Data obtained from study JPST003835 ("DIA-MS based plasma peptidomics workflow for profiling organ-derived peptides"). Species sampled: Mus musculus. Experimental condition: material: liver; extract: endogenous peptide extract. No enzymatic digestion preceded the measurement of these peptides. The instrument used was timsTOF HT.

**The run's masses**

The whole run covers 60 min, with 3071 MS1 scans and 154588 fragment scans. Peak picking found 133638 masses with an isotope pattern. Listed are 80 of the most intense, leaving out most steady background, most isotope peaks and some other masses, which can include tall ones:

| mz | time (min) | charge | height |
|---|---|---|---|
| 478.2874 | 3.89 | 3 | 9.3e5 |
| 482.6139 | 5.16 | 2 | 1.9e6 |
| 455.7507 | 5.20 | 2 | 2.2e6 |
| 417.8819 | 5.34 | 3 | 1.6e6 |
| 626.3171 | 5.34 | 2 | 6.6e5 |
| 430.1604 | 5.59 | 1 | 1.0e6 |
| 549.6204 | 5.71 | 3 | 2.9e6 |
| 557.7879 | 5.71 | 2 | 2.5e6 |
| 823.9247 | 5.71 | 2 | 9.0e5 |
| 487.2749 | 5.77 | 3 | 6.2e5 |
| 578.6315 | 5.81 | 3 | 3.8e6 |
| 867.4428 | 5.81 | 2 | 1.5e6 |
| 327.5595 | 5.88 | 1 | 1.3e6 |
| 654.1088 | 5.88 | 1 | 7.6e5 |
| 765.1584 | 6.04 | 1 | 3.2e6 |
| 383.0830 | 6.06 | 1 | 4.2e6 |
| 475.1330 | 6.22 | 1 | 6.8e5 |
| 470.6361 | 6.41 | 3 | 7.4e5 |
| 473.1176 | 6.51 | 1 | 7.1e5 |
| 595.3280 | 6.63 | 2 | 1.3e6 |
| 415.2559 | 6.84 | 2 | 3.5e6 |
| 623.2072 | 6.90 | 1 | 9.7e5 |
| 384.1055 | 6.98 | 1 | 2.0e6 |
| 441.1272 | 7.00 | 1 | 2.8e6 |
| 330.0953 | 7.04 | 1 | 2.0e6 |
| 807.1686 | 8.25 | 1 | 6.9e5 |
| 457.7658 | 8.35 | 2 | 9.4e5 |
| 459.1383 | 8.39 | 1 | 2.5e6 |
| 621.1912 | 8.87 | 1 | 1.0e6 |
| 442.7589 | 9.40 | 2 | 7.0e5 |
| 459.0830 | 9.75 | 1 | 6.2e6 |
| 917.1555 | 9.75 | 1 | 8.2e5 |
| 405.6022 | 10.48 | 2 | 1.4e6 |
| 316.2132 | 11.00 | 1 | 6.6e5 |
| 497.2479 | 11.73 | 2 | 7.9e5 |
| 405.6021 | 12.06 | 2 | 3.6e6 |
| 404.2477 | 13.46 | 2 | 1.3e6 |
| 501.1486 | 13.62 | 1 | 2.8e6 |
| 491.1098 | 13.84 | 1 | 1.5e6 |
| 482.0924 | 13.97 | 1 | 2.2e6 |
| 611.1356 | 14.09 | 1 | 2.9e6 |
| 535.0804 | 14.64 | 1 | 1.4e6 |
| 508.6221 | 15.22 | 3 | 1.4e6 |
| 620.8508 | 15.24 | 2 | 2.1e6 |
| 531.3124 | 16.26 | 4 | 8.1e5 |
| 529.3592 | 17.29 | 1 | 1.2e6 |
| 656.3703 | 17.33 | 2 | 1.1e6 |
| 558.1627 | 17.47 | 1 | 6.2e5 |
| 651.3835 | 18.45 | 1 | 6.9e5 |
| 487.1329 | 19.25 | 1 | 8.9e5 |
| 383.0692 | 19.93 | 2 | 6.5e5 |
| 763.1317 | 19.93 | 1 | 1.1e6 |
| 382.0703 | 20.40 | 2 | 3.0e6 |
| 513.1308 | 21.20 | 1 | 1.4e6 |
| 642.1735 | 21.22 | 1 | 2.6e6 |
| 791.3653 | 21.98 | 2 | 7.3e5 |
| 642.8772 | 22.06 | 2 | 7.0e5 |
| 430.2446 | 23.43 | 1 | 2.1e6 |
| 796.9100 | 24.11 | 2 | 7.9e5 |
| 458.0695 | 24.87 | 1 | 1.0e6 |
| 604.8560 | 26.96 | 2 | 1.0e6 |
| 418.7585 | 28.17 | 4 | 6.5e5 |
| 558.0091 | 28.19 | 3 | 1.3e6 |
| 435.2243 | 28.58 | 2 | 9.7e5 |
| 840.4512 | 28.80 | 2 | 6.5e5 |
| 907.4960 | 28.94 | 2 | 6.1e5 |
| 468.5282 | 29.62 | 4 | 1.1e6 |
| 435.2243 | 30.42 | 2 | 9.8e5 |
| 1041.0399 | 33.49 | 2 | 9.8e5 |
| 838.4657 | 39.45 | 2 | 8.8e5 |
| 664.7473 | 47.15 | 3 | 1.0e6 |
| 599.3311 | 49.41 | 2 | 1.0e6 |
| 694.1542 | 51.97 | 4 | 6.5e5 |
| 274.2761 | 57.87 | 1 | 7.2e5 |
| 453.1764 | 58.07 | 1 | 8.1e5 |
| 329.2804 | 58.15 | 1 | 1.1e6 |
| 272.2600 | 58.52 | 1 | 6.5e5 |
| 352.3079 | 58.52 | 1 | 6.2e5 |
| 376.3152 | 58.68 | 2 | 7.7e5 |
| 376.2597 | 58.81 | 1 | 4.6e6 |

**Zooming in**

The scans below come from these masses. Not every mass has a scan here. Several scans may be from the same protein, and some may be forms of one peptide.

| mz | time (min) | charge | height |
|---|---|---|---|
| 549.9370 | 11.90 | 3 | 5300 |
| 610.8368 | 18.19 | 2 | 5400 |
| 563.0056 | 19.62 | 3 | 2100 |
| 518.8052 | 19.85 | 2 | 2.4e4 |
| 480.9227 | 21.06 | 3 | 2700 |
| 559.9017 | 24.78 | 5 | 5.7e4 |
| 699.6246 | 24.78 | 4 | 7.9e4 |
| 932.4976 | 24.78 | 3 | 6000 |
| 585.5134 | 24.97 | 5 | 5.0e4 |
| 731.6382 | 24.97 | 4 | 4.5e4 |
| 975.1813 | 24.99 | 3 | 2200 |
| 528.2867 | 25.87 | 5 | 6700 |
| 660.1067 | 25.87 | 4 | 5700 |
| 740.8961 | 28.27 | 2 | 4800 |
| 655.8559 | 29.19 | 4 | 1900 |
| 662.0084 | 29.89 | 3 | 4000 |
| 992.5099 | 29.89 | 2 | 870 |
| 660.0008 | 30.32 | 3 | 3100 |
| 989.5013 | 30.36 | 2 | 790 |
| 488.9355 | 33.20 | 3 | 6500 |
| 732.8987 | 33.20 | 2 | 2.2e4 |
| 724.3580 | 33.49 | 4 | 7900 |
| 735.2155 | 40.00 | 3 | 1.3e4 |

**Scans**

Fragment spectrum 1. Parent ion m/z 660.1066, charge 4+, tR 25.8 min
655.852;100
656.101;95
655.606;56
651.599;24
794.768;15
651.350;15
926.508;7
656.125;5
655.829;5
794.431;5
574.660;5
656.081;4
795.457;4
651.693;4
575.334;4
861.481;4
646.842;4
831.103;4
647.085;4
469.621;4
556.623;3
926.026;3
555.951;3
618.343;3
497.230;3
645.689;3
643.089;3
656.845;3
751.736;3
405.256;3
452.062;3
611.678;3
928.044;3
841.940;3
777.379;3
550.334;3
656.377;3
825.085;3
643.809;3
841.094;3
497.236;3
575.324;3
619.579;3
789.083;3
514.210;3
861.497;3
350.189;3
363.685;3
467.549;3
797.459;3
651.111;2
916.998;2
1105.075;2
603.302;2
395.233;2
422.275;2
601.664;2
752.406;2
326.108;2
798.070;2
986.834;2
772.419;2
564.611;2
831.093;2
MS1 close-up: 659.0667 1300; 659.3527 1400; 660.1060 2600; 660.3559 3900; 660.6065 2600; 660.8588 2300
Annotated peaks: 422.275 y3 +KFK, 550.334 y4 +Q, 797.459 y12^2, 861.481 y13^2 +Q, 574.660 y13^3, 651.350 y15^3 +TE, 751.736 y18^3 +EAT, 794.431 y19^3 +K, 831.103 b20^3, 395.233 y6-H2O^2, 916.998 y14-H2O^2, 497.236 b4-NH3, 777.379 b13-NH3^2, 655.606 prec-H2O^4, 655.852 prec-NH3^4, 656.101 prec-NH3^4 isotope
Sequences that fit:
* QQKEATTEQQLRELFEKQKFK, probability 90%
From: Betaine--homocysteine S-methyltransferase 1 (Bhmt, O35490)

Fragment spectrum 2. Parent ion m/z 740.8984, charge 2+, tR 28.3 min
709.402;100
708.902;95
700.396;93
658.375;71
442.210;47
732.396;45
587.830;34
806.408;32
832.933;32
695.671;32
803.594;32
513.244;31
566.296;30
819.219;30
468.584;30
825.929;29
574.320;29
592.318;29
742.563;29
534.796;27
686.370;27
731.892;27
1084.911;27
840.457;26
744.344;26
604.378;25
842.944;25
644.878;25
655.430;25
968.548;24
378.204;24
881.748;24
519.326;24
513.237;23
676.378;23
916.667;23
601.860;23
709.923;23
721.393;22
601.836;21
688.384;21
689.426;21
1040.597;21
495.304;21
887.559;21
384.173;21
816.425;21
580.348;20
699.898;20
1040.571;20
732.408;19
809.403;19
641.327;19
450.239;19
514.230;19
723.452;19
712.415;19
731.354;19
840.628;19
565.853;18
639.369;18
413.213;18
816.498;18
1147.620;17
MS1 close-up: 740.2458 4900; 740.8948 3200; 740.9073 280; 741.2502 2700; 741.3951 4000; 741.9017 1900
Annotated peaks: 513.237 y4, 641.327 y5 +K, 676.378 y12^2, 840.457 b8, 968.548 b9 +K, 601.836 b11^2 +AY, 658.375 b12^2 +L, 378.204 y3-CH4SO, 731.892 prec-H2O^2, 732.396 prec-NH3^2
Sequences that fit:
* EGLEAARLKAYLM[Oxidation], probability 90%
From: Betaine--homocysteine S-methyltransferase 1 (Bhmt, O35490)

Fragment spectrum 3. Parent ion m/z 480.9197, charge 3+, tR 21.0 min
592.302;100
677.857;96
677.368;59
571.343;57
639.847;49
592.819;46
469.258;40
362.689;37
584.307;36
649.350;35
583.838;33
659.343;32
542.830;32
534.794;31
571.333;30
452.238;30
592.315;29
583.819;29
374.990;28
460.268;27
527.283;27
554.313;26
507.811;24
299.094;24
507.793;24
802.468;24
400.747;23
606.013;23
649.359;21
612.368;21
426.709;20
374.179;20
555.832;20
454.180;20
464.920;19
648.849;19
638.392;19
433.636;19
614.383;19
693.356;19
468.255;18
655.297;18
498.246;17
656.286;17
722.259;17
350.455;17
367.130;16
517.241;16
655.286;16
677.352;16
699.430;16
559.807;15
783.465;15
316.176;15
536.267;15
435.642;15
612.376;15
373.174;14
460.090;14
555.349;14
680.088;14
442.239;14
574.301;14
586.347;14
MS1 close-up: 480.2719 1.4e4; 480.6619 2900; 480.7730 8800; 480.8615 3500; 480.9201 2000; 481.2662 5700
Annotated peaks: 571.333 y4, 699.430 y5 +K, 400.747 y6^2 +T, 534.794 y8^2 +MH, 592.302 y9^2 +D, 648.849 y10^2 +L, 677.352 y11^2 +G, 373.174 b4, 554.313 y4-NH3, 783.465 y6-NH3, 460.268 y7-H2O^2, 639.847 y10-H2O^2, 426.709 b8-H2O^2
Sequences that fit:
* SGLDMHTKPWIR, probability 99%
From: Betaine--homocysteine S-methyltransferase 1 (Bhmt, O35490)

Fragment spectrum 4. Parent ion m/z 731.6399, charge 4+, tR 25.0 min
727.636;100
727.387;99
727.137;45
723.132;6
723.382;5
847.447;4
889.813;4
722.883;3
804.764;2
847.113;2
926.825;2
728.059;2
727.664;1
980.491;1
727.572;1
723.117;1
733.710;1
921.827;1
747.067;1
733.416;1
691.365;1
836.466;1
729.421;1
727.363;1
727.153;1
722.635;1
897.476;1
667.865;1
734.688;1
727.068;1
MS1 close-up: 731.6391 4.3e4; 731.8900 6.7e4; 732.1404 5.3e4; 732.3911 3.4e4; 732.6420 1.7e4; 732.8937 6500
Relative to scan 1, the neutral mass is about 286.13 Da heavier. Shifted by that mass, divided by the ion's charge: that scan's y4 to 836.466 (y7 here), y18^3 to 847.113 (y21^3 here), y19^3 to 889.813 (y22^3 here).
Annotated peaks: 836.466 y7, 847.113 y21^3, 889.813 y22^3 +K, 980.491 b16^2, 691.365 y6-NH3, 727.137 prec-H2O^4, 727.387 prec-NH3^4, 727.636 prec-NH3^4 isotope, 847.447 y21^3 isotope
Sequences that fit:
* QQKEATTEQQLRELFEKQKFKSAQ, probability 60%
* other, probability 40%
From: Betaine--homocysteine S-methyltransferase 1 (Bhmt, O35490), if the peptide is right

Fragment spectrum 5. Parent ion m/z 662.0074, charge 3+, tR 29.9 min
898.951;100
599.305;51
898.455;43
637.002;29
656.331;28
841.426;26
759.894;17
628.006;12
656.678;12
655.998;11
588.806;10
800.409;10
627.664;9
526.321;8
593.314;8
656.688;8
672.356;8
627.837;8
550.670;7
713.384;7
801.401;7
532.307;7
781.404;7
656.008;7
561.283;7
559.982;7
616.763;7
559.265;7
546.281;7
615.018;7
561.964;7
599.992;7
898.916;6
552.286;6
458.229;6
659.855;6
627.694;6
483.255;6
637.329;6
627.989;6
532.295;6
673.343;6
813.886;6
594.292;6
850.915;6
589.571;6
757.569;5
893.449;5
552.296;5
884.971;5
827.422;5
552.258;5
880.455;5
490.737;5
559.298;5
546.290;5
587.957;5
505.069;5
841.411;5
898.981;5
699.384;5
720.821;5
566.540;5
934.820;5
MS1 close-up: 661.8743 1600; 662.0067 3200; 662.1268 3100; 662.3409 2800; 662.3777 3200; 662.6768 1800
Annotated peaks: 893.449 y8, 713.384 y12^2, 559.265 b4, 672.356 b5 +I, 800.409 b6 +Q, 546.281 b8^2 +KY, 659.855 b10^2 +AR, 759.894 b12^2 +EA, 841.426 b13^2 +Y, 898.455 b14^2 +N, 655.998 prec-H2O^3, 656.331 prec-NH3^3
Sequences that fit:
* TRWDIQKYAREAYNLG, probability 99%
From: Betaine--homocysteine S-methyltransferase 1 (Bhmt, O35490) (or a close relative)

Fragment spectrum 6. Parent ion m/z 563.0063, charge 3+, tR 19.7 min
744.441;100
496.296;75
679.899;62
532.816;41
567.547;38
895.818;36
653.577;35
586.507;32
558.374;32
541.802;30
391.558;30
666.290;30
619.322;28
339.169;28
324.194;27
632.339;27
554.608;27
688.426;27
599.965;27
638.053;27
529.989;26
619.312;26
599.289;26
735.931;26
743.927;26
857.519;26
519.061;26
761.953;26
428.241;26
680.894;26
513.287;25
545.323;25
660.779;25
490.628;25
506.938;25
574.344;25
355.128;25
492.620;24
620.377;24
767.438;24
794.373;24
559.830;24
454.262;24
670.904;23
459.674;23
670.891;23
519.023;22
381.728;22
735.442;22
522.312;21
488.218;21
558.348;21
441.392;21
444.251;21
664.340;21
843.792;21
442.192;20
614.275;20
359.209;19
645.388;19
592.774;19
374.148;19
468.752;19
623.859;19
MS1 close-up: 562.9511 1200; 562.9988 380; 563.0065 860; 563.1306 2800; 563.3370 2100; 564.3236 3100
Annotated peaks: 558.374 y5, 857.519 y8 +GLE, 679.899 y12^2, 496.296 y13^3 +K, 444.251 b8^2, 670.891 y12-H2O^2, 735.442 y13-NH3^2, 761.953 b14-H2O^2
Sequences that fit:
* TVKLMKEGLEAARLK, probability 90%
From: Betaine--homocysteine S-methyltransferase 1 (Bhmt, O35490)

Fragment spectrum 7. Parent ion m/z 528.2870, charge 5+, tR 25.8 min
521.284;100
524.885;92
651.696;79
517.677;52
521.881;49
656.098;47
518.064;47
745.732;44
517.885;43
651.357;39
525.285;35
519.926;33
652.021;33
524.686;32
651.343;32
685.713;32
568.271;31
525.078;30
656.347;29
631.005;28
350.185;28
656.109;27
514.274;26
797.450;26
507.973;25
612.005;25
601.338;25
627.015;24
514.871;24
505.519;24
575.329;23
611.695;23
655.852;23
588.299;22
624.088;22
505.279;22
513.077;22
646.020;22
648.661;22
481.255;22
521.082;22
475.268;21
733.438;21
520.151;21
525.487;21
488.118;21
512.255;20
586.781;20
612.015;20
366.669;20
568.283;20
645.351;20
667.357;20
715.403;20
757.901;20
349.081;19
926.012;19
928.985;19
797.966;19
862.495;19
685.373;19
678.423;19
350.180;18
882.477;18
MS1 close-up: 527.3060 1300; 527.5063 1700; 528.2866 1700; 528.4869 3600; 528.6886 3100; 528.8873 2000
Annotated peaks: 678.423 y5, 733.438 y11^2, 797.450 y12^2 +Q, 926.012 y14^2 +EQ, 651.357 y15^3 +T, 586.781 b10^2, 481.255 b12^3 +LR, 568.271 b5-NH3, 524.686 prec-H2O^5, 524.885 prec-NH3^5, 651.696 y15^3 isotope
Sequences that fit:
* QQKEATTEQQLRELFEKQKFK, probability 90%
From: Betaine--homocysteine S-methyltransferase 1 (Bhmt, O35490)

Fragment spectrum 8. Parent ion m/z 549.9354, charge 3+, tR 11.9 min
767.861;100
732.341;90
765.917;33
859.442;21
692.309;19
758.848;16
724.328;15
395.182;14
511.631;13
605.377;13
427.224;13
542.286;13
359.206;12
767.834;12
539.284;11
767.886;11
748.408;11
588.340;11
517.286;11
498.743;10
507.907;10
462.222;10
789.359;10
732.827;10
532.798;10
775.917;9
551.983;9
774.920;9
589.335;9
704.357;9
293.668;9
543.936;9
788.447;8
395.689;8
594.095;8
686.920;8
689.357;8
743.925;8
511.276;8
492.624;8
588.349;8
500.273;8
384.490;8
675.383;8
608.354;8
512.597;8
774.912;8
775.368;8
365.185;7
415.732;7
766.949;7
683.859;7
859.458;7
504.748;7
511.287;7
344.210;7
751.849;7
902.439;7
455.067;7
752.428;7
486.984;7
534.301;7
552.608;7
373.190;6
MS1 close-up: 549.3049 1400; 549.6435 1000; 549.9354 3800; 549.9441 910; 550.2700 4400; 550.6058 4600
Annotated peaks: 692.309 y6, 789.359 y7 +P, 395.182 y7^2, 732.341 y13^2, 767.861 y14^2 +A, 859.442 b8, 758.848 y14-H2O^2, 543.936 prec-H2O^3
Sequences that fit:
* IASGRPYNPSMSRPD, probability 90%
From: Betaine--homocysteine S-methyltransferase 1 (Bhmt, O35490)

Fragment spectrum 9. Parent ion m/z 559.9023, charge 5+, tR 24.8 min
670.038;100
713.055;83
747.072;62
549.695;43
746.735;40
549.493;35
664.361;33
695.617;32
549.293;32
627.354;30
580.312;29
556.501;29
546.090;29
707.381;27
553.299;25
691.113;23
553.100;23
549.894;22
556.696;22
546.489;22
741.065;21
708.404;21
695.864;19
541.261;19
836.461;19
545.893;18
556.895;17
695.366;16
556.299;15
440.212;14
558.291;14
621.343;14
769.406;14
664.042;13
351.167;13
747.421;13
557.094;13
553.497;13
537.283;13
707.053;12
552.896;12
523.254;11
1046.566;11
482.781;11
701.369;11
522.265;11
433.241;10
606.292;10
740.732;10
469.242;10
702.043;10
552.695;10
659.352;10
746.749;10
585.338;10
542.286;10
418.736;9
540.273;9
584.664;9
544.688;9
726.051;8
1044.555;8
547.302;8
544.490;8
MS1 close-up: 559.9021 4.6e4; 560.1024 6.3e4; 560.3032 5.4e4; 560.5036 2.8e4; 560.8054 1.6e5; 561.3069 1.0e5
Annotated peaks: 433.241 y4, 580.312 y5 +F, 708.404 y6 +K, 836.461 y7 +Q, 418.736 y7^2, 482.781 y8^2 +K, 547.302 y9^2 +E, 584.664 y14^3, 627.354 y15^3 +Q, 670.038 y16^3 +Q, 713.055 y17^3 +E, 746.735 y18^3 +T, 558.291 b5, 1044.555 b17^2, 440.212 b4-NH3, 540.273 b5-H2O, 541.261 b5-NH3, 769.406 b13-H2O^2, 556.299 prec-H2O^5, 556.501 prec-NH3^5, 556.696 prec-NH3^5 isotope, 556.895 prec-NH3^5 2nd isotope, 557.094 prec-NH3^5 3rd isotope, 747.072 y18^3 isotope
Sequences that fit:
* QKEATTEQQLRELFEKQKFKSAQ, probability 99%
From: Betaine--homocysteine S-methyltransferase 1 (Bhmt, O35490)

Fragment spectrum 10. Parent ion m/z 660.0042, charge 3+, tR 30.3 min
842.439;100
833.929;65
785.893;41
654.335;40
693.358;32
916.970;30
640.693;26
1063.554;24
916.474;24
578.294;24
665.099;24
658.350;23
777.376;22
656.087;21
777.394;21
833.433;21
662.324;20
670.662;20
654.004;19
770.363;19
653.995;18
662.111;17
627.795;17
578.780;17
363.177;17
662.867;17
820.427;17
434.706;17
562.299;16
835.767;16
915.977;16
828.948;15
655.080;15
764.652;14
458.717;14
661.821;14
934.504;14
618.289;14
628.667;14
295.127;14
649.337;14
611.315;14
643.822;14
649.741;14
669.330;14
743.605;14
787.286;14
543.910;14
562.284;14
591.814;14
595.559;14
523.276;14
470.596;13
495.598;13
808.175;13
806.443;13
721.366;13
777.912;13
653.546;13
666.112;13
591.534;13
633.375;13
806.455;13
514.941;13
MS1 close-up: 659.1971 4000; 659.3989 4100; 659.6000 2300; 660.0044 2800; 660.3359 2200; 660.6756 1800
Annotated peaks: 295.127 y2 +FE, 693.358 y5 +REL, 806.443 y6 +L, 934.504 y7 +Q, 458.717 b8^2, 721.366 b12^2, 785.893 b13^2 +E, 842.439 b14^2 +L, 915.977 b15^2 +F, 916.474 y7-H2O, 523.276 y8-NH3^2, 916.970 y15-NH3^2, 669.330 b6-NH3, 770.363 b7-NH3, 777.376 b13-NH3^2, 833.433 b14-H2O^2, 833.929 b14-NH3^2, 653.995 prec-H2O^3, 654.335 prec-NH3^3
Sequences that fit:
* QQKEATTEQQLRELFE, probability 99%
From: Betaine--homocysteine S-methyltransferase 1 (Bhmt, O35490)

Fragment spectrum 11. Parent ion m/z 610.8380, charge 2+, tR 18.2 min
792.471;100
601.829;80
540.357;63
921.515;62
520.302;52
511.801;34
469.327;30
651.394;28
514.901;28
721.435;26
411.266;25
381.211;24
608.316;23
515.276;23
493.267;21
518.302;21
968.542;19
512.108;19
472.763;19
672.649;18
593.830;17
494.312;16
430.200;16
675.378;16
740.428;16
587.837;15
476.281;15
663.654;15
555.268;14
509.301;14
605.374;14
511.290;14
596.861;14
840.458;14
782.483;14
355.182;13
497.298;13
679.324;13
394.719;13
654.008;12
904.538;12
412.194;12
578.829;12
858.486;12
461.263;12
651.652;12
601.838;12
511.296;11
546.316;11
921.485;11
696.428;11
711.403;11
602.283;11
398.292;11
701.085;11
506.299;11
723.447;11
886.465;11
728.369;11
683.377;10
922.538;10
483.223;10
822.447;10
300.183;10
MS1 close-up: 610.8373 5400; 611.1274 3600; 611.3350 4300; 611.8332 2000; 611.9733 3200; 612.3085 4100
Against scan 2, the neutral mass is about 260.12 Da lighter. Shared peaks include that scan's b8 and b9. Shifted by that mass, divided by the ion's charge: that scan's y5 to 381.211 (y3 here), y12^2 to 546.316 (y10^2 here).
Annotated peaks: 381.211 y3 +KAY, 721.435 y6 +ARL, 792.471 y7 +A, 921.515 y8 +E, 461.263 y8^2, 546.316 y10^2 +GL, 840.458 b8, 968.542 b9 +K, 520.302 b10^2 +A, 355.182 b7-H2O^2, 822.447 b8-H2O, 511.296 b10-H2O^2, 601.829 prec-H2O^2, 469.327 internal ARLK
Sequences that fit:
* EGLEAARLKAY, probability 99%
From: Betaine--homocysteine S-methyltransferase 1 (Bhmt, O35490)

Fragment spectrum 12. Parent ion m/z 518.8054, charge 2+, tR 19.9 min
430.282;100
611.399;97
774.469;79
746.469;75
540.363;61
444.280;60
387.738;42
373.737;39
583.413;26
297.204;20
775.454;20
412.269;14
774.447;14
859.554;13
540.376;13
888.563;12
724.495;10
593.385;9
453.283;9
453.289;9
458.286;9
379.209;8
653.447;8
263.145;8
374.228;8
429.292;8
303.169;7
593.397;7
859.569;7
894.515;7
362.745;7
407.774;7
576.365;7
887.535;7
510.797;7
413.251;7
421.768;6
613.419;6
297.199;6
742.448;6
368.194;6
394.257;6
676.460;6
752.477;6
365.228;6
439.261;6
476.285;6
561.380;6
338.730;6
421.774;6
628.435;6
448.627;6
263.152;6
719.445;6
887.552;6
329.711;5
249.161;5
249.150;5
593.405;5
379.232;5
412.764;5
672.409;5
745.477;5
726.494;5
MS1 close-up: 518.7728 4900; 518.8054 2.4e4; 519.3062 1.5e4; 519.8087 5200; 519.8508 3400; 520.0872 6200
Annotated peaks: 263.145 y2 +LM, 412.269 b4, 540.363 b5 +K, 611.399 b6 +A, 774.469 b7 +Y, 387.738 b7^2, 887.552 b8 +L, 444.280 b8^2, 439.261 y7-NH3^2, 394.257 b4-H2O, 593.385 b6-H2O, 297.199 b6-H2O^2, 746.469 a7, 859.554 a8
Sequences that fit:
* AARLKAYLM, probability 99%
From: Betaine--homocysteine S-methyltransferase 1 (Bhmt, O35490)

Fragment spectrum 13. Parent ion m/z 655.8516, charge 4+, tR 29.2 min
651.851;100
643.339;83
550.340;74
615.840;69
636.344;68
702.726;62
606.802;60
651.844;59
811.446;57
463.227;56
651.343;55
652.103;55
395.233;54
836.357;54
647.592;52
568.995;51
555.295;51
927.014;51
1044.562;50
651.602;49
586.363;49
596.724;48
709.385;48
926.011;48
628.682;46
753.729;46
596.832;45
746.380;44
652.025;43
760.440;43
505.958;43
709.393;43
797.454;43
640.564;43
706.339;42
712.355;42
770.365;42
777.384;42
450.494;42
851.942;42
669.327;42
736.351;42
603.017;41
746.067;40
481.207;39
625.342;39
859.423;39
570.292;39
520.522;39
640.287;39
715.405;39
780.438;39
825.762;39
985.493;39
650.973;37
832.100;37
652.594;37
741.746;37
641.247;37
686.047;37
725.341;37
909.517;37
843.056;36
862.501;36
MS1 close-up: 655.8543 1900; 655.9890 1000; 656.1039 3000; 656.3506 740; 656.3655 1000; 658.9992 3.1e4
Annotated peaks: 550.340 y4, 797.454 y12^2, 926.011 y14^2 +EQ, 669.327 b6, 770.365 b7 +T, 777.384 b13^2, 395.233 y6-H2O^2, 651.343 prec-H2O^4, 651.602 prec-NH3^4, 651.851 prec-NH3^4 isotope, 652.103 prec-NH3^4 2nd isotope
Sequences that fit:
* [Gln->pyro-Glu]-QQKEATTEQQLRELFEKQKFK, probability 90%
From: Betaine--homocysteine S-methyltransferase 1 (Bhmt, O35490)

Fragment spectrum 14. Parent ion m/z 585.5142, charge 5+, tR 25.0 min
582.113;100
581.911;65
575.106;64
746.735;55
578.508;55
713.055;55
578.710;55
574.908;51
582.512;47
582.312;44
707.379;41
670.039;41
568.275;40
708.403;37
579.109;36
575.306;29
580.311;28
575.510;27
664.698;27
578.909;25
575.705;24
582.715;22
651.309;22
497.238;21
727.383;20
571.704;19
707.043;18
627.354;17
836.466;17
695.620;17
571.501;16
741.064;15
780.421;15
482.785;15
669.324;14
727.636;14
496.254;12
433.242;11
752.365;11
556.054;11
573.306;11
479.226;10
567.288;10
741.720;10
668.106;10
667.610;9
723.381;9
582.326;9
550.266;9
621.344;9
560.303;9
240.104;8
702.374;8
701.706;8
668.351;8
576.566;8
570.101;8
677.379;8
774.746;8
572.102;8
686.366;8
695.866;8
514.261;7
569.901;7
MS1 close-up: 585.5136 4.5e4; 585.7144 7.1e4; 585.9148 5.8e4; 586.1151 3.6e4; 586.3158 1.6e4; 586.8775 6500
Compared with scan 9, this peptide measures about 128.06 Da heavier. The peaks in common include scan 9's y5, y6, y7, y8^2, y15^3, y16^3, y17^3 and y18^3.
Annotated peaks: 433.242 y4, 580.311 y5 +F, 708.403 y6 +K, 836.466 y7 +Q, 482.785 y8^2 +K, 677.379 y11^2 +LFE, 627.354 y15^3, 670.039 y16^3 +Q, 713.055 y17^3 +E, 746.735 y18^3 +T, 780.421 y19^3 +T, 514.261 b4, 496.254 b4-H2O, 497.238 b4-NH3, 567.288 b5-H2O, 568.275 b5-NH3, 669.324 b6-NH3, 581.911 prec-H2O^5, 582.113 prec-NH3^5, 582.312 prec-NH3^5 isotope, 582.512 prec-NH3^5 2nd isotope, 582.715 prec-NH3^5 3rd isotope
Sequences that fit:
* QQKEATTEQQLRELFEKQKFKSAQ, probability 99%
From: Betaine--homocysteine S-methyltransferase 1 (Bhmt, O35490)

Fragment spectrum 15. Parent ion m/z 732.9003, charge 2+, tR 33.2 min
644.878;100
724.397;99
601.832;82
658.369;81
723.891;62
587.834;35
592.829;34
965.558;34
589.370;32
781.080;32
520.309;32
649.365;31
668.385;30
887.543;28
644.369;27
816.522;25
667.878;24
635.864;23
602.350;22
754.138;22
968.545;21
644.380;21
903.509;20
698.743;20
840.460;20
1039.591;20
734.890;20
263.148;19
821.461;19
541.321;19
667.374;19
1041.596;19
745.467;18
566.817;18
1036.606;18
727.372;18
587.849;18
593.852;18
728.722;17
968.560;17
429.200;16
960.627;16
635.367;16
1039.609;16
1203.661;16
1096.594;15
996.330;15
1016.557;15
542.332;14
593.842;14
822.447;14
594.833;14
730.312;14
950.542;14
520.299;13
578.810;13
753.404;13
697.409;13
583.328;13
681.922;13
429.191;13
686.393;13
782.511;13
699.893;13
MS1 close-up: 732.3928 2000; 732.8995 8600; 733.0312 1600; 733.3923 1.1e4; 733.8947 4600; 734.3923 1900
Compared with scan 2, this peptide measures about 16.00 Da lighter. The peaks in common include that scan's b8, b9, b11^2 and b12^2. Moved by the same mass, divided by the ion's charge: scan 2's y12^2 to 668.385.
Annotated peaks: 965.558 y8, 1036.606 y9 +A, 583.328 y10^2 +E, 668.385 y12^2 +GL, 429.200 b4, 727.372 b7 +AAR, 840.460 b8 +L, 968.545 b9 +K, 1039.591 b10 +A, 520.299 b10^2, 601.832 b11^2 +Y, 658.369 b12^2 +L, 822.447 b8-H2O, 950.542 b9-H2O, 592.829 b11-H2O^2, 649.365 b12-H2O^2, 723.891 prec-H2O^2, 724.397 prec-NH3^2
Sequences that fit:
* EGLEAARLKAYLM, probability 99%
From: Betaine--homocysteine S-methyltransferase 1 (Bhmt, O35490)

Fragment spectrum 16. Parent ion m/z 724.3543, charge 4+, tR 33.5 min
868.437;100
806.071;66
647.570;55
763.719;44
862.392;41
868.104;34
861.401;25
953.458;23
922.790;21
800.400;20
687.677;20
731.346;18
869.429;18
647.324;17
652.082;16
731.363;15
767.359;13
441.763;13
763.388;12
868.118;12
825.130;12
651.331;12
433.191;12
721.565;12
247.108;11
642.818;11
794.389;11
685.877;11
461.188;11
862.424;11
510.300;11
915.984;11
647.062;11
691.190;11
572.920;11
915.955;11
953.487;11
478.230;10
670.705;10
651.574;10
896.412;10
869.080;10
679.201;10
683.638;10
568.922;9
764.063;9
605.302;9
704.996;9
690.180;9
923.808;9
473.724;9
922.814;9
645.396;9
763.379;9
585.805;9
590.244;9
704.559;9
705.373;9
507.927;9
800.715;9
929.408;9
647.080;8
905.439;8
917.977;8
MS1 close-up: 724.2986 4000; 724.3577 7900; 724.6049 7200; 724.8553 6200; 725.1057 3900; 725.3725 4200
Annotated peaks: 731.346 y6, 862.392 y7 +M, 896.412 y16^2, 687.677 y18^3 +RI, 763.379 y20^3 +NL, 806.071 y21^3 +Q, 868.104 y22^3 +W, 461.188 b3-H2O, 915.955 b15-H2O^2, 868.437 y22^3 isotope
Sequences that fit:
* EYWQNLRIASGRPYNPSMSRPDAW, probability 90%
From: Betaine--homocysteine S-methyltransferase 1 (Bhmt, O35490)

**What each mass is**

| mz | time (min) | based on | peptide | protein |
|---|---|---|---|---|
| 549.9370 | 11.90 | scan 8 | IASGRPYNPSMSRPD | Bhmt |
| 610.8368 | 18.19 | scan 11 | EGLEAARLKAY | Bhmt |
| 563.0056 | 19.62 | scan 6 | TVKLMKEGLEAARLK | Bhmt |
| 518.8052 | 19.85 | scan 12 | AARLKAYLM | Bhmt |
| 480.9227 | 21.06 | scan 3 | SGLDMHTKPWIR | Bhmt |
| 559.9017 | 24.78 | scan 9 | QKEATTEQQLRELFEKQKFKSAQ | Bhmt |
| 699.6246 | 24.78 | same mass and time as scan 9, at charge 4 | QKEATTEQQLRELFEKQKFKSAQ | Bhmt |
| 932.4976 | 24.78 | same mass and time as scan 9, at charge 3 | QKEATTEQQLRELFEKQKFKSAQ | Bhmt |
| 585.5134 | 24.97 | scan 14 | QQKEATTEQQLRELFEKQKFKSAQ | Bhmt |
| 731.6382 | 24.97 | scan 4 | QQKEATTEQQLRELFEKQKFKSAQ (uncertain) | Bhmt, if the peptide is right |
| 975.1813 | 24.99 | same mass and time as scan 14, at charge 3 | QQKEATTEQQLRELFEKQKFKSAQ | Bhmt |
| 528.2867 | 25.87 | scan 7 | QQKEATTEQQLRELFEKQKFK | Bhmt |
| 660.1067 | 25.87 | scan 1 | QQKEATTEQQLRELFEKQKFK | Bhmt |
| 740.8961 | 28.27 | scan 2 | EGLEAARLKAYLM[Oxidation] | Bhmt |
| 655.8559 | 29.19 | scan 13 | [Gln->pyro-Glu]-QQKEATTEQQLRELFEKQKFK | Bhmt |
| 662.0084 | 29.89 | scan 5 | TRWDIQKYAREAYNLG | Bhmt (or a close relative) |
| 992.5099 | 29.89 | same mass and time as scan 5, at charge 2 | TRWDIQKYAREAYNLG | Bhmt (or a close relative) |
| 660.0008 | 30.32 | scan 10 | QQKEATTEQQLRELFE | Bhmt |
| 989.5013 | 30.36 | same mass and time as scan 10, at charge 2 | QQKEATTEQQLRELFE | Bhmt |
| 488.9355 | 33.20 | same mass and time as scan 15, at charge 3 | EGLEAARLKAYLM | Bhmt |
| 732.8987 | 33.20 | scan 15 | EGLEAARLKAYLM | Bhmt |
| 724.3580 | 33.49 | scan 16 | EYWQNLRIASGRPYNPSMSRPDAW | Bhmt |
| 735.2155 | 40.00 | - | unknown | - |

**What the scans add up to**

- Scans 1, 2, 3, 5, 6, 7, 8, 9, 10, 11, 12, 13, 14, 15 and 16: 12 peptides of Betaine--homocysteine S-methyltransferase 1 (Bhmt, O35490). These scans cover residues 227-245, 277-292, 333-344, 350-373 and 384-407 of its 407 residues. 1 of the peptides could also come from a close relative. Scan 4 may belong here too.